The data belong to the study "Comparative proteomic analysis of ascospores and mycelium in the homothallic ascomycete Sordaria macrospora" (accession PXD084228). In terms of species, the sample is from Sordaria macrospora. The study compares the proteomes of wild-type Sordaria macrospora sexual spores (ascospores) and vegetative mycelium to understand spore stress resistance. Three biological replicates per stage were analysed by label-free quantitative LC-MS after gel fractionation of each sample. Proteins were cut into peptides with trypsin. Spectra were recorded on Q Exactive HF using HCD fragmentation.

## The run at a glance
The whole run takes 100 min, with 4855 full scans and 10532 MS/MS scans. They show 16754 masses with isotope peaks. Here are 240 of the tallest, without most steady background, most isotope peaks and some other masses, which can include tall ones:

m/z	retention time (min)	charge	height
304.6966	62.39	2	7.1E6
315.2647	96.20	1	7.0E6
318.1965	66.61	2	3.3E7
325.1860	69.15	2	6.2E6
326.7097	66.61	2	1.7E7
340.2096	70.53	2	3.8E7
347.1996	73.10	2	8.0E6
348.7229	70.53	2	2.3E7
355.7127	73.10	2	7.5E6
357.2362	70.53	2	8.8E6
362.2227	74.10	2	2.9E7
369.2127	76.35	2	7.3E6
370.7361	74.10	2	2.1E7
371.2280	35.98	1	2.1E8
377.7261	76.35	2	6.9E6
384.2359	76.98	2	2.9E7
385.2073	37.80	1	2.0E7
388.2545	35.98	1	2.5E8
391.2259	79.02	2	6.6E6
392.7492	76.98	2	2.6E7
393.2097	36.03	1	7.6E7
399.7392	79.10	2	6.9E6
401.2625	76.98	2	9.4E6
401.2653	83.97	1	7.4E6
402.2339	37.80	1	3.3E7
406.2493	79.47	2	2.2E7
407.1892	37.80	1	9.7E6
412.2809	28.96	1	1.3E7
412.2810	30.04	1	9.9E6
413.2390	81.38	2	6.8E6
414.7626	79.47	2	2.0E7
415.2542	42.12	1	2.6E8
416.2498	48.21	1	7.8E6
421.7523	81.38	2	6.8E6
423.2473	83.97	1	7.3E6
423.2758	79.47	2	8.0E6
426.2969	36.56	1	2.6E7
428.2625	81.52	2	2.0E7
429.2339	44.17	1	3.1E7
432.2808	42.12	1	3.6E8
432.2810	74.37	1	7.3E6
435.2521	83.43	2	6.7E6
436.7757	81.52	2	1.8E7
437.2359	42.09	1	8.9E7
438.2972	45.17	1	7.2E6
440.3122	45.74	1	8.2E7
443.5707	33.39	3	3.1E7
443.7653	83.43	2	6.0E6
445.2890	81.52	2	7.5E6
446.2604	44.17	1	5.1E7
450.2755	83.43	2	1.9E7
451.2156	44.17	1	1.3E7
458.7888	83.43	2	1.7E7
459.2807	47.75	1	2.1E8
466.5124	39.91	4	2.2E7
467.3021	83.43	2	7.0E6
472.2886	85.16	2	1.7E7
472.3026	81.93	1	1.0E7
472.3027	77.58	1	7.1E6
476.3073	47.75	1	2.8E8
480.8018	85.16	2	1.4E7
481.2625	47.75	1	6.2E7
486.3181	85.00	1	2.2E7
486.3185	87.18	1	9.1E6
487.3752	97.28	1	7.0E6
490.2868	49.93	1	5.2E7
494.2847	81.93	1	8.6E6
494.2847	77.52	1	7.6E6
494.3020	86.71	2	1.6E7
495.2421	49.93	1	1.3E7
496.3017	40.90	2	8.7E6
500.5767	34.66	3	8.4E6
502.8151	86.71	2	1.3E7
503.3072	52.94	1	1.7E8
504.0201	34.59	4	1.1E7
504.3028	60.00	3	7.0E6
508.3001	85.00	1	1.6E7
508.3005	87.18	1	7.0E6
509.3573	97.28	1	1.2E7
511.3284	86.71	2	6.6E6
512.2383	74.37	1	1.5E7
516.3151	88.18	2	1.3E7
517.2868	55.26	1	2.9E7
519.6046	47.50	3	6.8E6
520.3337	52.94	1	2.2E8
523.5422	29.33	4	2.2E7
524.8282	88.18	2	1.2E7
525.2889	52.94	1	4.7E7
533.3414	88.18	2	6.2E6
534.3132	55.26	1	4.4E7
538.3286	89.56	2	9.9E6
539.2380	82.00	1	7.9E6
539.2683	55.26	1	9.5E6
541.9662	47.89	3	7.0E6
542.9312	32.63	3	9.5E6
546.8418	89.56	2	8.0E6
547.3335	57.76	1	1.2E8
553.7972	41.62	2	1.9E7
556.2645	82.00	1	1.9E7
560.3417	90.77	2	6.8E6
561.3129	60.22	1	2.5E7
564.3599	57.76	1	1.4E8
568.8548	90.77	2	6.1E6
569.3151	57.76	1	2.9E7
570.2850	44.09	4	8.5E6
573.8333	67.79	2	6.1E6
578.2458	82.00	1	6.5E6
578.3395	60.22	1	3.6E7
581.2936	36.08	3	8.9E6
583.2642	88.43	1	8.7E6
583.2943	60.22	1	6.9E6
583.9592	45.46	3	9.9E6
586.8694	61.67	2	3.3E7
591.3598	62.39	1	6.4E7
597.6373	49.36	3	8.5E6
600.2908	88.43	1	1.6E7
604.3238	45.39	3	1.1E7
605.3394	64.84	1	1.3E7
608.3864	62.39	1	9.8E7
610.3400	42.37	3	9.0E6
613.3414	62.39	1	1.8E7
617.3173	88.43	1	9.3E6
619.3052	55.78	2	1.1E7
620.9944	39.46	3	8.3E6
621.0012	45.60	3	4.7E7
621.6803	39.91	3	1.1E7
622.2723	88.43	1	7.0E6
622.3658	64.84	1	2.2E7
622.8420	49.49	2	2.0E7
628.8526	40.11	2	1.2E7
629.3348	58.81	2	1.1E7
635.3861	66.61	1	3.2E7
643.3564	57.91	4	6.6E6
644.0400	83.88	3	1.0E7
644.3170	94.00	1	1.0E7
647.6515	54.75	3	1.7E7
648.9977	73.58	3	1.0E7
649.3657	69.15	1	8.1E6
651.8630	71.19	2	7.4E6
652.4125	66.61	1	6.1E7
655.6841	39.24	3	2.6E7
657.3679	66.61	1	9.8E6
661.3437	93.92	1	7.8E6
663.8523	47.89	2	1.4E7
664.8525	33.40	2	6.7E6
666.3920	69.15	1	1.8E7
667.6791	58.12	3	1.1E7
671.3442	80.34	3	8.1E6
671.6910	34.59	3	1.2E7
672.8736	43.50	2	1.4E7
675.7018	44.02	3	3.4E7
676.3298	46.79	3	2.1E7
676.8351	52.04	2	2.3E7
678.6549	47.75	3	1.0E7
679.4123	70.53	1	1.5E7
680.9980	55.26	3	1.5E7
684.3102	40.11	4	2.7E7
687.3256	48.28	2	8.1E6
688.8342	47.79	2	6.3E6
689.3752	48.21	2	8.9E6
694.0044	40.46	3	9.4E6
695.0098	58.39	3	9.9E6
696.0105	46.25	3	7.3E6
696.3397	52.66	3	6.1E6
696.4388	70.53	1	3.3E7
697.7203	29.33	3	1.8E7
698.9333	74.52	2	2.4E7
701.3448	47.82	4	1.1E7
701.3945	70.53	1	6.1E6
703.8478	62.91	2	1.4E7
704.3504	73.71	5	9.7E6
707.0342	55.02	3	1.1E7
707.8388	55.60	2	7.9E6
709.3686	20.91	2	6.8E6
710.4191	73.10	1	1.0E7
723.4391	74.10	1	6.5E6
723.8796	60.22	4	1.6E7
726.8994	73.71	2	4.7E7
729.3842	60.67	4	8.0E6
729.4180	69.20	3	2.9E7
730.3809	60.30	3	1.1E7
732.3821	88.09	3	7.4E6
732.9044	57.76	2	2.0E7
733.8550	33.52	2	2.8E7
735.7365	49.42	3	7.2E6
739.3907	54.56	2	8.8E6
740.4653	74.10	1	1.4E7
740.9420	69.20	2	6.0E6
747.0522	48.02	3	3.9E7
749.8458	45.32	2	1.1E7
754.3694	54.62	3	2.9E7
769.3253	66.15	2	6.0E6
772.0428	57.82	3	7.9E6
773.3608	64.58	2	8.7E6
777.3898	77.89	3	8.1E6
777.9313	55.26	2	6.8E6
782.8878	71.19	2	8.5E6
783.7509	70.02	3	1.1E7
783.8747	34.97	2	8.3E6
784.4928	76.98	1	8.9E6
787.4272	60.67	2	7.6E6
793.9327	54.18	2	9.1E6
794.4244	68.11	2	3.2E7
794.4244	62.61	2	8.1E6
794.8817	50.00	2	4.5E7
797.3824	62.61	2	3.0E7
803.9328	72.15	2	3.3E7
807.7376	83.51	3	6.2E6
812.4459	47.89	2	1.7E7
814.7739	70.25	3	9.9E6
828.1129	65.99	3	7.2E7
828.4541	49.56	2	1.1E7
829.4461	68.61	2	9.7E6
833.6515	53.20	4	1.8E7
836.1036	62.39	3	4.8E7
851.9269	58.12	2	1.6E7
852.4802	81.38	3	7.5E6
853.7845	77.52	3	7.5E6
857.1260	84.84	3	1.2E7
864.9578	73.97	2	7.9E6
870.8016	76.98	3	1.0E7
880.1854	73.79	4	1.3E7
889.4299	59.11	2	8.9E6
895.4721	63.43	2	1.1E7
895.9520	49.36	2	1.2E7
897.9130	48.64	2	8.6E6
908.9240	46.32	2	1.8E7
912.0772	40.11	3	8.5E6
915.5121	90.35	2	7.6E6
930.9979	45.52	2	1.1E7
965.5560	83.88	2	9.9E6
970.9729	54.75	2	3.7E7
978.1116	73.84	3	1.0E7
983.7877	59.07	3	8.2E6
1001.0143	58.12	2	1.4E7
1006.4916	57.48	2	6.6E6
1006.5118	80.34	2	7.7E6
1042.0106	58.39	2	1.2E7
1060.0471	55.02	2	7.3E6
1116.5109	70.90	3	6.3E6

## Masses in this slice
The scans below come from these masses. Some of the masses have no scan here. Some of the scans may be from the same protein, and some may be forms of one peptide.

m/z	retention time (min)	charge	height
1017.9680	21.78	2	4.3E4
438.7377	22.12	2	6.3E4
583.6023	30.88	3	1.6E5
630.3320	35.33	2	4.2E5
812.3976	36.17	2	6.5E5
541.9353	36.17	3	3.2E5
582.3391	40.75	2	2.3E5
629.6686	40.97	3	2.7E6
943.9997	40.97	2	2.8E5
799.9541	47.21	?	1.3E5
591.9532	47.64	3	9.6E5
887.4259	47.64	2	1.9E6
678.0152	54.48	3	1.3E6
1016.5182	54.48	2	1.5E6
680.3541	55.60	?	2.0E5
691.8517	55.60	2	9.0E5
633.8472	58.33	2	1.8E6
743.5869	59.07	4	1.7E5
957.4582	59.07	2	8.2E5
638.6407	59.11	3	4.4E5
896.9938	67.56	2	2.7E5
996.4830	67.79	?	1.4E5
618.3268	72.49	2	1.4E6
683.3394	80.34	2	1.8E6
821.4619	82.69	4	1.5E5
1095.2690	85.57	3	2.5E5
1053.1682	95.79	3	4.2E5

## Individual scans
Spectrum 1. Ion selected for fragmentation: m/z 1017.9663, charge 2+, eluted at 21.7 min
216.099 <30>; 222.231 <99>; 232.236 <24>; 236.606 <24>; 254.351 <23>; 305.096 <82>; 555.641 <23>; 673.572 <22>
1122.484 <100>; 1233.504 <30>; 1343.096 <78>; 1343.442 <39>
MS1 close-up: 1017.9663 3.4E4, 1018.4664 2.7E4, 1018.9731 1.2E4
Top candidate: TNPSTGQVQPAEEYGEEAK
ID confidence: 60%
Assigned peaks:
1122.484	y(10)
216.099	b(2)
1233.504	y(11)-NH3

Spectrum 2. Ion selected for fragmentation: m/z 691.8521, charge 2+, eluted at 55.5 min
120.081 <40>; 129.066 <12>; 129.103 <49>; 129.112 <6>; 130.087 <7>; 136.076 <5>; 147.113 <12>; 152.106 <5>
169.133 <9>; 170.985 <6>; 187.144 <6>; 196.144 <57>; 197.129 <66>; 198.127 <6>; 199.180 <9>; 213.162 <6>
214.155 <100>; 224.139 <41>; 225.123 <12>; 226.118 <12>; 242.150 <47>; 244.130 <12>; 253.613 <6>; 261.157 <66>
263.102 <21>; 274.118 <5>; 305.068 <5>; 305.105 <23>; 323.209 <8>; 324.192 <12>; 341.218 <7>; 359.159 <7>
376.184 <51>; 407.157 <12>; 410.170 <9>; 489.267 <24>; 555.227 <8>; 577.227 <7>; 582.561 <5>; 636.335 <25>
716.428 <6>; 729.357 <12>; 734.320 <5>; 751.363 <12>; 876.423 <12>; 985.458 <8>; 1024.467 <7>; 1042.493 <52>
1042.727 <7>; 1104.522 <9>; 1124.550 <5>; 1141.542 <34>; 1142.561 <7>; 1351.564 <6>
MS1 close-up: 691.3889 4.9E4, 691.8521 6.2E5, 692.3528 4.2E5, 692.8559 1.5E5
Top candidate: QLVGSFDFIDNK
ID confidence: 99%
Assigned peaks:
147.113	y(1)
261.157	y(2)
376.184	y(3)
489.267	y(4)
636.335	y(5)
751.363	y(6)
985.458	y(8)
1042.493	y(9)
242.150	b(2)
341.218	b(3)
129.103	y(1)-H2O
130.087	y(1)-NH3
244.130	y(2)-NH3
359.159	y(3)-NH3
1024.467	y(9)-H2O
224.139	b(2)-H2O
225.123	b(2)-NH3
323.209	b(3)-H2O
324.192	b(3)-NH3
729.357	b(7)-H2O
876.423	b(8)-H2O
214.155	a(2)
213.162	internal LV
263.102	internal FD
407.157	internal GSFD
410.170	internal FDF
120.081	F immonium

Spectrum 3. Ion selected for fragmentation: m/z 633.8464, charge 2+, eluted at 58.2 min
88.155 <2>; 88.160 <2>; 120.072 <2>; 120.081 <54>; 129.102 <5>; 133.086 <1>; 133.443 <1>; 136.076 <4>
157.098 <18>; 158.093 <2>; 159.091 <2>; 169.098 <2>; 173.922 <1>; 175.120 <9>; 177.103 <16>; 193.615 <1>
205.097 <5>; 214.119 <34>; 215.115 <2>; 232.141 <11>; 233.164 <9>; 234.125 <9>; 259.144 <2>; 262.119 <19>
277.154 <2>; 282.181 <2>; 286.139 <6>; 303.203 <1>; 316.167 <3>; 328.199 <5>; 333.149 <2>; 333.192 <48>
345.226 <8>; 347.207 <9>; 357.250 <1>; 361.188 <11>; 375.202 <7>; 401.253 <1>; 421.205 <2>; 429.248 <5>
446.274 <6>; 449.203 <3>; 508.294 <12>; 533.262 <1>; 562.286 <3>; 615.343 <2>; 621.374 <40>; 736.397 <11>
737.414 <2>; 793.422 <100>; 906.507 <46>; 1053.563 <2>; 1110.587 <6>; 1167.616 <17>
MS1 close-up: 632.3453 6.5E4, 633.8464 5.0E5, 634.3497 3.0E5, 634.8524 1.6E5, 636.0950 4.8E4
Top candidate: VGGFIGDLYIGR
ID confidence: 99%
Assigned peaks:
175.120	y(1)
232.141	y(2)
345.226	y(3)
508.294	y(4)
621.374	y(5)
736.397	y(6)
793.422	y(7)
906.507	y(8)
1110.587	y(10)
1167.616	y(11)
157.098	b(2)
214.119	b(3)
361.188	b(4)
158.093	y(1)-NH3
215.115	y(2)-NH3
328.199	y(3)-NH3
129.102	a(2)
333.192	a(4)
177.103	internal GF-CO
205.097	internal GF
262.119	internal GGF
277.154	internal LY
286.139	internal IGD
375.202	internal GGFI
449.203	internal GDLY
120.081	F immonium
136.076	Y immonium

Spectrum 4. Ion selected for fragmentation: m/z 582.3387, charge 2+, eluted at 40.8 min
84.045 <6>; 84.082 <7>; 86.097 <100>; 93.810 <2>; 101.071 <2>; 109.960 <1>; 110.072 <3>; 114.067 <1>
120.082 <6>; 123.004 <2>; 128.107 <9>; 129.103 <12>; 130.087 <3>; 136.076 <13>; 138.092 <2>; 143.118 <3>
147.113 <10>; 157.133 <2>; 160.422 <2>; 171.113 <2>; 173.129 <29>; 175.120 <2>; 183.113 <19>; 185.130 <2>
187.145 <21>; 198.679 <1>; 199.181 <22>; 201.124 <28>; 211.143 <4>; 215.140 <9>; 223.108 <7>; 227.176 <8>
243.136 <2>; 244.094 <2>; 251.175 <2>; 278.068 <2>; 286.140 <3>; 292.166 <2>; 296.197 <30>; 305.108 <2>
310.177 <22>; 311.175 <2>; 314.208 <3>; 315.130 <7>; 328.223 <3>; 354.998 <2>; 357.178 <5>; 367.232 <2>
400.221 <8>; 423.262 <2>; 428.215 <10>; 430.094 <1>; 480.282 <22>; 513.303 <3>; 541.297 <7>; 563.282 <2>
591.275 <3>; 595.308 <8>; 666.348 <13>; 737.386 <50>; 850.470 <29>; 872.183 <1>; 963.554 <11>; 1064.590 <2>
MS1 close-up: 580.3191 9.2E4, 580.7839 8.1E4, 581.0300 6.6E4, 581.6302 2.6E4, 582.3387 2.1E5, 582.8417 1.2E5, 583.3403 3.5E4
Top candidate: VTIIAADGLYK
ID confidence: 99%
Assigned peaks:
147.113	y(1)
310.177	y(2)
423.262	y(3)
480.282	y(4)
595.308	y(5)
666.348	y(6)
737.386	y(7)
850.470	y(8)
963.554	y(9)
201.124	b(2)
314.208	b(3)
129.103	y(1)-H2O
130.087	y(1)-NH3
292.166	y(2)-H2O
183.113	b(2)-H2O
296.197	b(3)-H2O
173.129	a(2)
143.118	internal GL-CO
157.133	internal IA-CO
171.113	internal GL
185.130	internal IA
187.145	internal TI-CO
199.181	internal II-CO
215.140	internal TI
227.176	internal II
244.094	internal ADG
286.140	internal DGL
315.130	internal AADG
328.223	internal TII
357.178	internal ADGL
84.082	K-NH3 immonium
86.097	L/I immonium
136.076	Y immonium

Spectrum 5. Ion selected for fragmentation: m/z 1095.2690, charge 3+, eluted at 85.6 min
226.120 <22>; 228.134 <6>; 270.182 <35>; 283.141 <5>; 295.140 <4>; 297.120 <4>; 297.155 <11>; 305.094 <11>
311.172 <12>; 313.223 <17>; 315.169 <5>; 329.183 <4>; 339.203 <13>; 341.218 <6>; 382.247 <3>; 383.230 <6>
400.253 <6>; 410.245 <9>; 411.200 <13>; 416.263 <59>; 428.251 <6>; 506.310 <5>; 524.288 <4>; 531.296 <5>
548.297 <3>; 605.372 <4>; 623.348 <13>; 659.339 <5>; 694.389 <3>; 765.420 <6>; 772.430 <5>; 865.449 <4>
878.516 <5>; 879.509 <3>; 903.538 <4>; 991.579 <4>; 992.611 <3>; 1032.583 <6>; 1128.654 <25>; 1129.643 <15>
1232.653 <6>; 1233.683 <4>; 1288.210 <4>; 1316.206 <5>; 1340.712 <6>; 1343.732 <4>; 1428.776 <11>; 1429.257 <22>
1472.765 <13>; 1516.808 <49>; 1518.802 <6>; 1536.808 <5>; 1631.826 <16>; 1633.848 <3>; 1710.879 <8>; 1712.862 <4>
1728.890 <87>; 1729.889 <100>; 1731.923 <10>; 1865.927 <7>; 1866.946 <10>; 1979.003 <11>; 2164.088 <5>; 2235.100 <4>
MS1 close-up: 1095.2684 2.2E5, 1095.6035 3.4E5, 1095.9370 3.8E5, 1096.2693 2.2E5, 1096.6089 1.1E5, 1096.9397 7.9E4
Top candidate: IVGASPQGQLVAAILHPN(+0.98)GNIAEFLLQDGLAR
ID confidence: 90%
Assigned peaks:
416.263	y(4)
531.296	y(5)
659.339	y(6)
772.430	y(7)
1032.583	y(9)
1232.653	y(11)
1516.808	y(14)
1631.826	y(15)
1728.890	y(16)
1865.927	y(17)
1979.003	y(18)
1316.206	y(25)²⁺
1428.776	y(27)²⁺
270.182	b(3)
341.218	b(4)
428.251	b(5)
1710.879	y(16)-H2O
410.245	b(5)-H2O
313.223	a(4)
400.253	a(5)
226.120	internal PQ
228.134	internal NI
283.141	internal PQG
411.200	internal PQGQ
623.348	internal PQGQLV
1729.889	y(16) iso1

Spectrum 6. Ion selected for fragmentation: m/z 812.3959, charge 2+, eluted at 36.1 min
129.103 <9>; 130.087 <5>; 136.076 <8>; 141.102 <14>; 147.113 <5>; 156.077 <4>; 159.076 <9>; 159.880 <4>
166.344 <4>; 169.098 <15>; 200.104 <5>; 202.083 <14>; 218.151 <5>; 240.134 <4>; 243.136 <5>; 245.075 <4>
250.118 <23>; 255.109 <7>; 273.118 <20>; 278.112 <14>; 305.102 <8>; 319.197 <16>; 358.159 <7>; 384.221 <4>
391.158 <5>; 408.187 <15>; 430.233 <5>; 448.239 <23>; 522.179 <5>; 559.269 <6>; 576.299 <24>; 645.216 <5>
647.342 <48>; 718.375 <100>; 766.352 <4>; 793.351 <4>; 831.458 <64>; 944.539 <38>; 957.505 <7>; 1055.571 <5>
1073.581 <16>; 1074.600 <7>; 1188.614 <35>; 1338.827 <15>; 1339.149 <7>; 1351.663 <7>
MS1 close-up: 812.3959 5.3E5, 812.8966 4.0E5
Top candidate: ASNYDELLAAQETAK
ID confidence: 99%
Assigned peaks:
147.113	y(1)
218.151	y(2)
319.197	y(3)
448.239	y(4)
576.299	y(5)
647.342	y(6)
718.375	y(7)
831.458	y(8)
944.539	y(9)
1073.581	y(10)
1188.614	y(11)
1351.663	y(12)
159.076	b(2)
273.118	b(3)
129.103	y(1)-H2O
130.087	y(1)-NH3
430.233	y(4)-H2O
559.269	y(5)-NH3
1055.571	y(10)-H2O
255.109	b(3)-H2O
200.104	internal AQ
202.083	internal SN
243.136	internal EL
245.075	internal DE
250.118	internal NY-CO
278.112	internal NY
358.159	internal DEL
384.221	internal LAAQ
522.179	internal NYDE
136.076	Y immonium

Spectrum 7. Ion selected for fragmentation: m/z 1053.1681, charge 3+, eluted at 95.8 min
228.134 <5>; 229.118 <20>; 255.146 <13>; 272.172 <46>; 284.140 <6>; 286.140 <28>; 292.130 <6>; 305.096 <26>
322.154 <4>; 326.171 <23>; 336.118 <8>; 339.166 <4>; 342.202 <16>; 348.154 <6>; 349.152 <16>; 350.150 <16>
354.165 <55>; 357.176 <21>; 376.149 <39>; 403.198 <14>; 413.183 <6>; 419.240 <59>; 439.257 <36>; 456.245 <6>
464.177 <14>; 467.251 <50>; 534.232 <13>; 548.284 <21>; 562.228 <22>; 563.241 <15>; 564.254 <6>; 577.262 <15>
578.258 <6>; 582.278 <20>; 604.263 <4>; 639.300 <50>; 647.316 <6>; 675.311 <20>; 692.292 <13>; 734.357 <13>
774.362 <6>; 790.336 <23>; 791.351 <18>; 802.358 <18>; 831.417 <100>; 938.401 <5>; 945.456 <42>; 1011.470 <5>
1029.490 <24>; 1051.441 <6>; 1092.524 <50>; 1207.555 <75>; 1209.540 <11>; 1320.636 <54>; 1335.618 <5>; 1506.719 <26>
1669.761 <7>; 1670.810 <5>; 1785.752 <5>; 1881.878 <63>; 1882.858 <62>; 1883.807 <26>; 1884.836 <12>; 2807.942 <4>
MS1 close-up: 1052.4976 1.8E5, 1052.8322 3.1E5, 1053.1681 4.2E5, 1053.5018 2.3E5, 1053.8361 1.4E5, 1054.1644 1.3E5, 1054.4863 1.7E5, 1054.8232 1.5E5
Top candidate: not identified

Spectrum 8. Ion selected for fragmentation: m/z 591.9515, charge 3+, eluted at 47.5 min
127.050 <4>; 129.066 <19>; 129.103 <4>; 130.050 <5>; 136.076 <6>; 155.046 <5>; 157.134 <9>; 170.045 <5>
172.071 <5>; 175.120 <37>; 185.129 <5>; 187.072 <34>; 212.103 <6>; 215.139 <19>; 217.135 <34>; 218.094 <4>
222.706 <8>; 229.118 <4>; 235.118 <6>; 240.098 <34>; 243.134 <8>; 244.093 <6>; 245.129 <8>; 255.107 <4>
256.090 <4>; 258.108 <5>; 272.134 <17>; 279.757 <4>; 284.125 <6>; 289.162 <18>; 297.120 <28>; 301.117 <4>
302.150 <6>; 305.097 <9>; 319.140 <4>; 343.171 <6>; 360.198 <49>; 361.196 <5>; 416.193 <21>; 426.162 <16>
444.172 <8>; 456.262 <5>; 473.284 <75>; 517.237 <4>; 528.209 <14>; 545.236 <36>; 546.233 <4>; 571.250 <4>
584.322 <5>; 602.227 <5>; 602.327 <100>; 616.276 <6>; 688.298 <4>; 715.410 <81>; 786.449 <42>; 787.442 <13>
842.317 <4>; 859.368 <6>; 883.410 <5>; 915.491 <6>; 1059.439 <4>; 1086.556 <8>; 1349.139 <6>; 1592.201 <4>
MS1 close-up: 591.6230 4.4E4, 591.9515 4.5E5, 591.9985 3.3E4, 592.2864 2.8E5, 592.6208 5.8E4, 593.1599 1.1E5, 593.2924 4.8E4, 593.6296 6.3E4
Top candidate: EQGEPFGNEALELANR
ID confidence: 99%
Assigned peaks:
175.120	y(1)
289.162	y(2)
360.198	y(3)
473.284	y(4)
602.327	y(5)
715.410	y(6)
786.449	y(7)
915.491	y(8)
1086.556	y(10)
258.108	b(2)
444.172	b(4)
688.298	b(6)
1059.439	b(10)
272.134	y(2)-NH3
343.171	y(3)-NH3
456.262	y(4)-NH3
240.098	b(2)-H2O
297.120	b(3)-H2O
426.162	b(4)-H2O
157.134	internal AL-CO
172.071	internal GN
185.129	internal AL
187.072	internal GE
215.139	internal LE-CO
217.135	internal PF-CO
243.134	internal LE
244.093	internal NE
245.129	internal PF
284.125	internal GEP
301.117	internal GNE
302.150	internal PFG
319.140	internal FGN
416.193	internal PFGN
545.236	internal PFGNE
616.276	internal PFGNEA

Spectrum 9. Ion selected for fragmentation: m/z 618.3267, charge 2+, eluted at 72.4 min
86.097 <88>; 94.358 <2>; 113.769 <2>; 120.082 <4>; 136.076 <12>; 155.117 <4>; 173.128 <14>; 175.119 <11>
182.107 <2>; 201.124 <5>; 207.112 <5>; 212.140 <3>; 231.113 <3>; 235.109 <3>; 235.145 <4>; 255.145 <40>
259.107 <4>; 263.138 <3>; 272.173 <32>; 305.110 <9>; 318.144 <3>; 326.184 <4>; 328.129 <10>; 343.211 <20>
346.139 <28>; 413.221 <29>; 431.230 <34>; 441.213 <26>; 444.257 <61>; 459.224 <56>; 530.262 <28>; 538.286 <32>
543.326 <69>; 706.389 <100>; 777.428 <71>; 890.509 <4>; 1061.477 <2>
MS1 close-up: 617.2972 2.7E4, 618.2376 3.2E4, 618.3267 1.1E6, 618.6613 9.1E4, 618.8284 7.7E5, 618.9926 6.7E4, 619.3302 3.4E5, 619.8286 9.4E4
Top candidate: (-17.03)-QFSLAYVTAPR
ID confidence: 99%
Assigned peaks:
175.119	y(1)
272.173	y(2)
343.211	y(3)
444.257	y(4)
543.326	y(5)
706.389	y(6)
777.428	y(7)
890.509	y(8)
259.107	b(2)
346.139	b(3)
459.224	b(4)
530.262	b(5)
255.145	y(2)-NH3
326.184	y(3)-NH3
328.129	b(3)-H2O
441.213	b(4)-H2O
231.113	a(2)
318.144	a(3)
431.230	a(4)
173.128	internal SL-CO
201.124	internal SL
207.112	internal FS-CO
235.109	internal FS
235.145	internal YV-CO
263.138	internal YV
86.097	L/I immonium
120.082	F immonium
136.076	Y immonium

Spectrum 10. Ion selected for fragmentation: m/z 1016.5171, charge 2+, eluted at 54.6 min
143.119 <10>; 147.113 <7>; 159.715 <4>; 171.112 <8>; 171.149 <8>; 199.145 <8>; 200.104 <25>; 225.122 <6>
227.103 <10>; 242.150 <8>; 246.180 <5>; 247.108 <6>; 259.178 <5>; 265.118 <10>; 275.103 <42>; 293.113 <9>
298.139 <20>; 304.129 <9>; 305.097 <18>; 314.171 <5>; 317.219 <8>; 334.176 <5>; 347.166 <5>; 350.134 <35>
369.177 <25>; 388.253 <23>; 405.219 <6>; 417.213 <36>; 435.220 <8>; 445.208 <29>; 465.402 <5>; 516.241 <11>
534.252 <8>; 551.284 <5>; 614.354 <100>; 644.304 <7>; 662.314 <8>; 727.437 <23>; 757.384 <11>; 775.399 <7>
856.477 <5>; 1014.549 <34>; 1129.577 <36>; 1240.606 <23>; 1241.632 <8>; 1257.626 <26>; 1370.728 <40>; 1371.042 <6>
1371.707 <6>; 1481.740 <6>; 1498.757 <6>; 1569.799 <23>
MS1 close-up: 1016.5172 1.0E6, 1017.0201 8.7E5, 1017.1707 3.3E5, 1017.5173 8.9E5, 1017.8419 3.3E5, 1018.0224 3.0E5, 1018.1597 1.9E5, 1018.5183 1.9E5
Top candidate: EYGIAQLQDGTELPEAAVK
ID confidence: 99%
Assigned peaks:
147.113	y(1)
246.180	y(2)
317.219	y(3)
388.253	y(4)
614.354	y(6)
727.437	y(7)
856.477	y(8)
1014.549	y(10)
1129.577	y(11)
1257.626	y(12)
1370.728	y(13)
1498.757	y(14)
1569.799	y(15)
293.113	b(2)
350.134	b(3)
534.252	b(5)
662.314	b(6)
775.399	b(7)
1240.606	y(12)-NH3
1481.740	y(14)-NH3
275.103	b(2)-H2O
445.208	b(4)-H2O
516.241	b(5)-H2O
644.304	b(6)-H2O
757.384	b(7)-H2O
265.118	a(2)
143.119	internal GI-CO
171.112	internal GI
200.104	internal AQ
227.103	internal PE
242.150	internal QL
298.139	internal PEA
334.176	internal YGI
369.177	internal PEAA

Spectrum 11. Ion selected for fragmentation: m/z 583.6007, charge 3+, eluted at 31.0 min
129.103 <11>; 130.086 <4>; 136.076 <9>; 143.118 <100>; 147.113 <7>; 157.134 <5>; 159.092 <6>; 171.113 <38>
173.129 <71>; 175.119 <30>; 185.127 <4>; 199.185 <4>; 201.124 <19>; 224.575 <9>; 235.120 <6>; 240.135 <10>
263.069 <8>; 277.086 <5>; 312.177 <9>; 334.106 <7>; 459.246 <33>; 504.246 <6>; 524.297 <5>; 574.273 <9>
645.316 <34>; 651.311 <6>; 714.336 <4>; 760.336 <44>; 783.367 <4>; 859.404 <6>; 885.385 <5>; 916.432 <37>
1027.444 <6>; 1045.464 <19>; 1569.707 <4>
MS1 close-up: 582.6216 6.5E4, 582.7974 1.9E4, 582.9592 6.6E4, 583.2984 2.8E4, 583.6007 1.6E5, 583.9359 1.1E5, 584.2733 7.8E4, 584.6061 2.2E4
Top candidate: AVSLADM(+15.99)EGVDADFHR
ID confidence: 99%
Assigned peaks:
175.119	y(1)
312.177	y(2)
459.246	y(3)
574.273	y(4)
645.316	y(5)
760.336	y(6)
859.404	y(7)
916.432	y(8)
1045.464	y(9)
171.113	b(2)
240.135	b(3)-H2O
143.118	a(2)
157.134	internal LA-CO
173.129	internal SL-CO
185.127	internal LA
201.124	internal SL
263.069	internal DM(+15.99)
277.086	internal M(+15.99)E
334.106	internal ADM(+15.99)

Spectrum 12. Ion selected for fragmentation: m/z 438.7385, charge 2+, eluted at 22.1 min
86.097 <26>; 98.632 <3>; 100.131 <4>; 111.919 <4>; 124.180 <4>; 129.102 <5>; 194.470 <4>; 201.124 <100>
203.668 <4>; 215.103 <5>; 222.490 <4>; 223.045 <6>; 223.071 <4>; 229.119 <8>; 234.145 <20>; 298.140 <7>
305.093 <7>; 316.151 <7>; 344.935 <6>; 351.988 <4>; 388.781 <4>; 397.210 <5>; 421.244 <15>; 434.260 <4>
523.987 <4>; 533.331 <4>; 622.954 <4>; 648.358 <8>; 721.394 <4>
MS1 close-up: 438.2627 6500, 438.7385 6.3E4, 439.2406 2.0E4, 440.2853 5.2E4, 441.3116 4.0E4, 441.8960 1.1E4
Top candidate: DLDVTVSK
ID confidence: 99%
Assigned peaks:
234.145	y(2)
434.260	y(4)
533.331	y(5)
648.358	y(6)
229.119	b(2)
129.102	y(1)-H2O
201.124	a(2)
316.151	a(3)
215.103	internal DV
86.097	L/I immonium

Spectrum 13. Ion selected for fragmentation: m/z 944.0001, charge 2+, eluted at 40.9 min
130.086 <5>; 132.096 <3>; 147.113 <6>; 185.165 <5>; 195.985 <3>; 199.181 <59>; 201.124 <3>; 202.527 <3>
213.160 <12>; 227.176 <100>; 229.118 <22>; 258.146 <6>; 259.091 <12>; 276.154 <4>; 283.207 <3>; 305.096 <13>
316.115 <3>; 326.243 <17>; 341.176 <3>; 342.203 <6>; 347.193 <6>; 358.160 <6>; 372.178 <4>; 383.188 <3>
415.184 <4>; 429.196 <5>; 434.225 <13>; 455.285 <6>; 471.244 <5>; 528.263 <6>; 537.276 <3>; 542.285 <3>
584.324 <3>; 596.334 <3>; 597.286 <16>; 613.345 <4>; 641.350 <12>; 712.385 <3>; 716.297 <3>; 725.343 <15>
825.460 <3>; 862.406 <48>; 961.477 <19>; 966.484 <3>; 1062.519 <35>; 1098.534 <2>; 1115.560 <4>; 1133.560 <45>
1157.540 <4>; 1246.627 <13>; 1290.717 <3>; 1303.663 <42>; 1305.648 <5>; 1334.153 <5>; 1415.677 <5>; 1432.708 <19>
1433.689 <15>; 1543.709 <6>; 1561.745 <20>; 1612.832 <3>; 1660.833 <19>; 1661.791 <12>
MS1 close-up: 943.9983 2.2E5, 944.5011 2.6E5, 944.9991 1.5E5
Top candidate: ILVEEGLATVHQYSAEK
ID confidence: 99%
Assigned peaks:
147.113	y(1)
276.154	y(2)
347.193	y(3)
434.225	y(4)
597.286	y(5)
725.343	y(6)
862.406	y(7)
961.477	y(8)
1062.519	y(9)
1133.560	y(10)
1246.627	y(11)
1303.663	y(12)
1432.708	y(13)
1561.745	y(14)
1660.833	y(15)
227.176	b(2)
326.243	b(3)
455.285	b(4)
584.324	b(5)
641.350	b(6)
825.460	b(8)
1290.717	b(12)
130.086	y(1)-NH3
258.146	y(2)-H2O
1115.560	y(10)-H2O
1415.677	y(13)-NH3
199.181	a(2)
185.165	internal LV-CO
201.124	internal TV
213.160	internal LV
229.118	internal VE
259.091	internal EE
316.115	internal EEG
342.203	internal LVE
358.160	internal VEE
415.184	internal VEEG
429.196	internal EEGL
471.244	internal LVEE

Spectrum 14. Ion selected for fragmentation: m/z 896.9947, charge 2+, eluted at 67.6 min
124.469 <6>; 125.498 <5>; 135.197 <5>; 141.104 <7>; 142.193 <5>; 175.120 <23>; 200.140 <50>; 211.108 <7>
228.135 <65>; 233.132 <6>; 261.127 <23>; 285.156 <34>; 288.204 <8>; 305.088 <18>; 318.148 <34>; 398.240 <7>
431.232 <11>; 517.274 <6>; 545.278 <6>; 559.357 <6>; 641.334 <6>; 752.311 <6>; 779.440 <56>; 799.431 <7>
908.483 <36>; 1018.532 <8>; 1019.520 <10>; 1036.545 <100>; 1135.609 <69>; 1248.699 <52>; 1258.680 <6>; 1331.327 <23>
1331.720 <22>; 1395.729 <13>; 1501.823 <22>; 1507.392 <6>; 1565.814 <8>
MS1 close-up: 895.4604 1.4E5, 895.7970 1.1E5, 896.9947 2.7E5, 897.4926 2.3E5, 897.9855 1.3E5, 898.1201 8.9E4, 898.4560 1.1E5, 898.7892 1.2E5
Top candidate: NIGLM(+15.99)LVQEGYATVIR
ID confidence: 90%
Assigned peaks:
175.120	y(1)
288.204	y(2)
559.357	y(5)
779.440	y(7)
908.483	y(8)
1036.545	y(9)
1135.609	y(10)
1248.699	y(11)
1395.729	y(12)
228.135	b(2)
285.156	b(3)
398.240	b(4)
545.278	b(5)
1018.532	y(9)-H2O
1019.520	y(9)-NH3
211.108	b(2)-NH3
641.334	b(6)-NH3
200.140	a(2)
233.132	internal LM(+15.99)-CO
261.127	internal LM(+15.99)
318.148	internal GLM(+15.99)
431.232	internal IGLM(+15.99)

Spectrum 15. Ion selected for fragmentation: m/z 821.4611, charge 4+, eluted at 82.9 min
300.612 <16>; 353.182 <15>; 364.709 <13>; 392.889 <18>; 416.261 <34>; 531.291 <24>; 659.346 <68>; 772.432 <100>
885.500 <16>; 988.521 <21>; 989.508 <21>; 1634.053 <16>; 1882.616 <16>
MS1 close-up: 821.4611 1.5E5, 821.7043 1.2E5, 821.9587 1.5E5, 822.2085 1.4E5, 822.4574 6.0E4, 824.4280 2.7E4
Relative to scan 5, the neutral mass is about 0.97 Da lighter. Recurring here: that scan's y(4), y(5), y(6) and y(7).
Top candidate: IVGASPQGQLVAAILHPNGNIAEFLLQDGLAR
ID confidence: 60%
Assigned peaks:
416.261	y(4)
531.291	y(5)
659.346	y(6)
772.432	y(7)

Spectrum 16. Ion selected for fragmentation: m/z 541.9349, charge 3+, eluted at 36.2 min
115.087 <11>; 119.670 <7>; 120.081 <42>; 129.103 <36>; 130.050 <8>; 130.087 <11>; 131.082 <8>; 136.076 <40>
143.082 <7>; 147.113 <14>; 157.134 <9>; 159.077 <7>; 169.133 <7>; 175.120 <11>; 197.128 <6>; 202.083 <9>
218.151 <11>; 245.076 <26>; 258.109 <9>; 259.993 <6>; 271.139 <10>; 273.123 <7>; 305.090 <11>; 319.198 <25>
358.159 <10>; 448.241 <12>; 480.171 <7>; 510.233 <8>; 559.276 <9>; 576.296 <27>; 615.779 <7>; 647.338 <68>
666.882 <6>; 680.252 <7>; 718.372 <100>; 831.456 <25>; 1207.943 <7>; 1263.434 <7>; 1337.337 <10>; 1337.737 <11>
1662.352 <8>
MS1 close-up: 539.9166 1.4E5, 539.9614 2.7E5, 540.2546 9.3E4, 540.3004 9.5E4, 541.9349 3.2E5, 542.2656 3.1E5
The same neutral mass as scan 6, in a different charge state and at about the same time. Recurring here: that scan's y(1), y(2), y(3), y(4), y(5), y(6), y(7) and y(8).
Top candidate: ASNYDELLAAQETAK
ID confidence: 99%
Assigned peaks:
147.113	y(1)
218.151	y(2)
319.198	y(3)
448.241	y(4)
576.296	y(5)
647.338	y(6)
718.372	y(7)
831.456	y(8)
159.077	b(2)
273.123	b(3)
680.252	b(6)
129.103	y(1)-H2O
130.087	y(1)-NH3
559.276	y(5)-NH3
131.082	a(2)
115.087	internal AA-CO
143.082	internal AA
202.083	internal SN
245.076	internal DE
258.109	internal QE
271.139	internal AAQ
358.159	internal DEL
480.171	internal SNYD
136.076	Y immonium

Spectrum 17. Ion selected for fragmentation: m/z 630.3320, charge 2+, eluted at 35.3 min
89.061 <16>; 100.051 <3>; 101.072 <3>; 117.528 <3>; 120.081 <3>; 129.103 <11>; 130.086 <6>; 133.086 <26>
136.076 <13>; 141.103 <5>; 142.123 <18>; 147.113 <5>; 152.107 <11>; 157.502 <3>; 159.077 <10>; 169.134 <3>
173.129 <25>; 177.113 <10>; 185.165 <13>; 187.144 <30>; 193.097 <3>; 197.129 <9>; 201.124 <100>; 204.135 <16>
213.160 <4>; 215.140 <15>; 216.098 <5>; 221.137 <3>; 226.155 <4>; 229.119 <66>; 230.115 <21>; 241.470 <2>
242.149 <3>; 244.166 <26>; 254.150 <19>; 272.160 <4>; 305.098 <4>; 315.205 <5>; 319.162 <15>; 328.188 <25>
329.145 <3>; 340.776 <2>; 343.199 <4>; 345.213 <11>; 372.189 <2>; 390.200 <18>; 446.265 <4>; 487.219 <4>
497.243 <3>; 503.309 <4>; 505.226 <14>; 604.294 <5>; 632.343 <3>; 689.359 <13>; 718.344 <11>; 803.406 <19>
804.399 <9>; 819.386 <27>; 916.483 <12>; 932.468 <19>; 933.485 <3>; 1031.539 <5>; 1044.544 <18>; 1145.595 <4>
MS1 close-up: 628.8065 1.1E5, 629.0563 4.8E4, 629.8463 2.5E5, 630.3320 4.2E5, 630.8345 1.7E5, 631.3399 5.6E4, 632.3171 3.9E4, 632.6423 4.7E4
Top candidate: DIVITNVDAN(+0.98)GK
ID confidence: 99%
Assigned peaks:
147.113	y(1)
204.135	y(2)
319.162	y(3)
390.200	y(4)
505.226	y(5)
604.294	y(6)
718.344	y(7)
819.386	y(8)
932.468	y(9)
1031.539	y(10)
229.119	b(2)
328.188	b(3)
129.103	y(1)-H2O
130.086	y(1)-NH3
372.189	y(4)-H2O
487.219	y(5)-H2O
201.124	a(2)
185.165	internal IV-CO
187.144	internal IT-CO
197.129	internal IT-H2O
213.160	internal IV
215.140	internal IT
216.098	internal TN
329.145	internal NVD

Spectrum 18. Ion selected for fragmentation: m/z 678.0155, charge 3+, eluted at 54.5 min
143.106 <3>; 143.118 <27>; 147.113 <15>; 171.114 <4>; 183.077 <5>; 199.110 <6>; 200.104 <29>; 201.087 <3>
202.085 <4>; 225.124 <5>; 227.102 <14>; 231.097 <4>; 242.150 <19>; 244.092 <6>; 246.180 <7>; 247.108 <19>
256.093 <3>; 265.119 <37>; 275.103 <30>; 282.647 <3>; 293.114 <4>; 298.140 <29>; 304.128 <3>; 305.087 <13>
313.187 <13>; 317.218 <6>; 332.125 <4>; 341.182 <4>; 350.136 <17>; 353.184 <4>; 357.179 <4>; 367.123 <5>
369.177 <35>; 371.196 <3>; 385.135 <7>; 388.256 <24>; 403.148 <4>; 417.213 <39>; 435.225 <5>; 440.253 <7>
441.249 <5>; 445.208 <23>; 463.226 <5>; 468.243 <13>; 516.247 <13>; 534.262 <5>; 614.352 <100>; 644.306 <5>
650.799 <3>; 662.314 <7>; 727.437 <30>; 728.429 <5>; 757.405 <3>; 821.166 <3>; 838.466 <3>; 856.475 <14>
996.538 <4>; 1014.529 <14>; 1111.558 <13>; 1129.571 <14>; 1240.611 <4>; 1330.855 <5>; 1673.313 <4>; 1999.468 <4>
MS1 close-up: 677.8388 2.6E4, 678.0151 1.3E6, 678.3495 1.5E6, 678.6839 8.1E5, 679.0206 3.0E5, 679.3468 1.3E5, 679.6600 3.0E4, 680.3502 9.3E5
The same neutral mass as scan 10, at another charge and at about the same time. Recurring here: that scan's y(2), y(3), y(4), y(6), y(7), y(8), y(10) and y(11).
Top candidate: EYGIAQLQDGTELPEAAVK
ID confidence: 99%
Assigned peaks:
147.113	y(1)
246.180	y(2)
317.218	y(3)
388.256	y(4)
614.352	y(6)
727.437	y(7)
856.475	y(8)
1014.529	y(10)
1129.571	y(11)
293.114	b(2)
350.136	b(3)
463.226	b(4)
534.262	b(5)
662.314	b(6)
838.466	y(8)-H2O
996.538	y(10)-H2O
1111.558	y(11)-H2O
1240.611	y(12)-NH3
275.103	b(2)-H2O
332.125	b(3)-H2O
445.208	b(4)-H2O
516.247	b(5)-H2O
644.306	b(6)-H2O
265.119	a(2)
435.225	a(4)
143.118	internal GI-CO
171.114	internal GI
183.077	internal EA-H2O
199.110	internal PE-CO
200.104	internal AQ
201.087	internal EA
227.102	internal PE
231.097	internal TE
242.150	internal QL
244.092	internal QD
298.140	internal PEA
313.187	internal IAQ
357.179	internal LQD
369.177	internal PEAA
403.148	internal DGTE
441.249	internal AQLQ
468.243	internal PEAAV

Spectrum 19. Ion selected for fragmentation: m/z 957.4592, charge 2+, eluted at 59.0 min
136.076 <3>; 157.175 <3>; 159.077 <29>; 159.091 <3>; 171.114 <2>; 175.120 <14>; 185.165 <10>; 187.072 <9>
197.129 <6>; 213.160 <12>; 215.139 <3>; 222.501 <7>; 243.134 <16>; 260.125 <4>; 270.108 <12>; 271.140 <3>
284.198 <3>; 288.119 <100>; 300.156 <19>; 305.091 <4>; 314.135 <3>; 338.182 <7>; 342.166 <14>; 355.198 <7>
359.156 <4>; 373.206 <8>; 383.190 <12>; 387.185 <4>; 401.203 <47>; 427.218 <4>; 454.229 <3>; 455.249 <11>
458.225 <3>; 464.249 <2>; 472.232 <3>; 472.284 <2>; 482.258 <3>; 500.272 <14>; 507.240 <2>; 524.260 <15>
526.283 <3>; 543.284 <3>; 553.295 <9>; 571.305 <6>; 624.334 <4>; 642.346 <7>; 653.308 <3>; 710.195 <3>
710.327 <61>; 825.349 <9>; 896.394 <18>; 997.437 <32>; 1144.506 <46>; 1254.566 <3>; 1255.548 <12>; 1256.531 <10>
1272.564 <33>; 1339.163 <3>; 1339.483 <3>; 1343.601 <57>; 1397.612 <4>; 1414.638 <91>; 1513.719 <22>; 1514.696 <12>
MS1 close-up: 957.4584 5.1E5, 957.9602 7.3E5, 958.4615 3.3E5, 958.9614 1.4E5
Top candidate: TGELVAAQFTADGEWYR
ID confidence: 99%
Assigned peaks:
175.120	y(1)
338.182	y(2)
524.260	y(3)
653.308	y(4)
710.327	y(5)
825.349	y(6)
896.394	y(7)
997.437	y(8)
1144.506	y(9)
1272.564	y(10)
1343.601	y(11)
1414.638	y(12)
1513.719	y(13)
159.077	b(2)
288.119	b(3)
401.203	b(4)
500.272	b(5)
571.305	b(6)
642.346	b(7)
507.240	y(3)-NH3
1254.566	y(10)-H2O
1255.548	y(10)-NH3
1397.612	y(12)-NH3
270.108	b(3)-H2O
383.190	b(4)-H2O
482.258	b(5)-H2O
553.295	b(6)-H2O
624.334	b(7)-H2O
260.125	a(3)
373.206	a(4)
171.114	internal VA
185.165	internal LV-CO
187.072	internal GE
213.160	internal LV
215.139	internal EL-CO
243.134	internal EL
271.140	internal AAQ
284.198	internal LVA
300.156	internal GEL
136.076	Y immonium
159.091	W immonium

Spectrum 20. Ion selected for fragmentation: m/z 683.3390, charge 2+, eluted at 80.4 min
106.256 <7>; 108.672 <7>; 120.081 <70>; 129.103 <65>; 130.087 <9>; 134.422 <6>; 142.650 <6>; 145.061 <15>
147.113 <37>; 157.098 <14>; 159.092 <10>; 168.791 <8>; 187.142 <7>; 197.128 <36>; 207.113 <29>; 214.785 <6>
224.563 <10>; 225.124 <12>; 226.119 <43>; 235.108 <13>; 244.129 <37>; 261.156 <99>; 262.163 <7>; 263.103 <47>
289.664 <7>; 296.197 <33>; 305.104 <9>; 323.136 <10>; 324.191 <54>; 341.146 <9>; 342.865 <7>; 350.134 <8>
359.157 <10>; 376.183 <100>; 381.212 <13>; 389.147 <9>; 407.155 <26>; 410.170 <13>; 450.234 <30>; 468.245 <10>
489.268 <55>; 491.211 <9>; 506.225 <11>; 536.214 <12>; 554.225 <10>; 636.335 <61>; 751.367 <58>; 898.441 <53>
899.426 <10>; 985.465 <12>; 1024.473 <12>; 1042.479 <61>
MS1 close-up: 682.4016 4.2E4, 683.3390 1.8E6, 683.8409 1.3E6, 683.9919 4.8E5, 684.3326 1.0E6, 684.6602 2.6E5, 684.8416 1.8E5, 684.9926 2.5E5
Relative to scan 2, this peptide measures about 17.03 Da lighter. The peaks in common include that scan's y(1), y(2), y(3), y(4), y(5), y(6), y(8) and y(9). Shifted by that mass: that scan's b(2) to 225.124, b(3) to 324.191.
Top candidate: (-17.03)-QLVGSFDFIDNK
ID confidence: 99%
Assigned peaks:
147.113	y(1)
261.156	y(2)
376.183	y(3)
489.268	y(4)
636.335	y(5)
751.367	y(6)
898.441	y(7)
985.465	y(8)
1042.479	y(9)
225.124	b(2)
324.191	b(3)
381.212	b(4)
468.245	b(5)
129.103	y(1)-H2O
130.087	y(1)-NH3
244.129	y(2)-NH3
359.157	y(3)-NH3
1024.473	y(9)-H2O
207.113	b(2)-H2O
450.234	b(5)-H2O
197.128	a(2)
296.197	a(3)
145.061	internal GS
157.098	internal VG
235.108	internal SF
263.103	internal FD
350.134	internal SFD
407.155	internal GSFD
410.170	internal FDF
491.211	internal DFID
120.081	F immonium

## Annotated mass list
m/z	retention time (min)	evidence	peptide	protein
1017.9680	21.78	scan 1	TNPSTGQVQPAEEYGEEAK (uncertain)	Probable endonuclease LCL3 (A0A8S9A2R0), if the peptide is right
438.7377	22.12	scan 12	DLDVTVSK	Probable endonuclease LCL3 (A0A8S9A2R0)
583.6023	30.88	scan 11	AVSLADM(+15.99)EGVDADFHR	E3 ubiquitin-protein ligase (A0A8S8ZZX6)
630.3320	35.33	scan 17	DIVITNVDAN(+0.98)GK	Probable endonuclease LCL3 (A0A8S9A2R0)
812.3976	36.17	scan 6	ASNYDELLAAQETAK	Probable endonuclease LCL3 (A0A8S9A2R0)
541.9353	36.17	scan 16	ASNYDELLAAQETAK	Probable endonuclease LCL3 (A0A8S9A2R0)
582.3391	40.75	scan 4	VTIIAADGLYK	E3 ubiquitin-protein ligase (A0A8S8ZZX6)
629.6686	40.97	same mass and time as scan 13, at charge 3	ILVEEGLATVHQYSAEK	Probable endonuclease LCL3 (A0A8S9A2R0)
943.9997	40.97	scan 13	ILVEEGLATVHQYSAEK	Probable endonuclease LCL3 (A0A8S9A2R0)
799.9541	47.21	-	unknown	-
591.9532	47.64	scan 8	EQGEPFGNEALELANR	Probable endonuclease LCL3 (A0A8S9A2R0)
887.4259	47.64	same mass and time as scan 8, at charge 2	EQGEPFGNEALELANR	Probable endonuclease LCL3 (A0A8S9A2R0)
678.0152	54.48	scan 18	EYGIAQLQDGTELPEAAVK	Probable endonuclease LCL3 (A0A8S9A2R0)
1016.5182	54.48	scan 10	EYGIAQLQDGTELPEAAVK	Probable endonuclease LCL3 (A0A8S9A2R0)
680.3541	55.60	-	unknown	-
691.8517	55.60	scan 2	QLVGSFDFIDNK	Probable endonuclease LCL3 (A0A8S9A2R0)
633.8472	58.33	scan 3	VGGFIGDLYIGR	Probable endonuclease LCL3 (A0A8S9A2R0)
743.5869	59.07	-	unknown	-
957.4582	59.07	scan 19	TGELVAAQFTADGEWYR	Probable endonuclease LCL3 (A0A8S9A2R0)
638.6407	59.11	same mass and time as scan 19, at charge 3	TGELVAAQFTADGEWYR	Probable endonuclease LCL3 (A0A8S9A2R0)
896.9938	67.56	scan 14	NIGLM(+15.99)LVQEGYATVIR	Probable endonuclease LCL3 (A0A8S9A2R0)
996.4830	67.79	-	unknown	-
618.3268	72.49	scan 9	(-17.03)-QFSLAYVTAPR	Probable endonuclease LCL3 (A0A8S9A2R0)
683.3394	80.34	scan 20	(-17.03)-QLVGSFDFIDNK	Probable endonuclease LCL3 (A0A8S9A2R0)
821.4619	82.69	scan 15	IVGASPQGQLVAAILHPNGNIAEFLLQDGLAR (uncertain)	Probable endonuclease LCL3 (A0A8S9A2R0), if the peptide is right
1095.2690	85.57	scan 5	IVGASPQGQLVAAILHPN(+0.98)GNIAEFLLQDGLAR	Probable endonuclease LCL3 (A0A8S9A2R0)
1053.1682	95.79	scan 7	unknown	-

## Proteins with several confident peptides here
- Scans 2, 3, 5, 6, 8, 9, 10, 12, 13, 14, 16, 17, 18, 19 and 20: 12 peptides of Probable endonuclease LCL3 (SMACR_05033, A0A8S9A2R0). These scans cover residues 30-40, 80-98, 242-273, 317-324, 406-421, 430-444, 526-541, 558-569, 575-591, 649-660, 699-715 and 794-805 of its 881 residues. Scans 1 and 15 may belong here too.
- Scans 4 and 11: 2 peptides of E3 ubiquitin-protein ligase (SMACR_06117, A0A8S8ZZX6). These scans cover residues 17-27 and 588-603 of its 819 residues.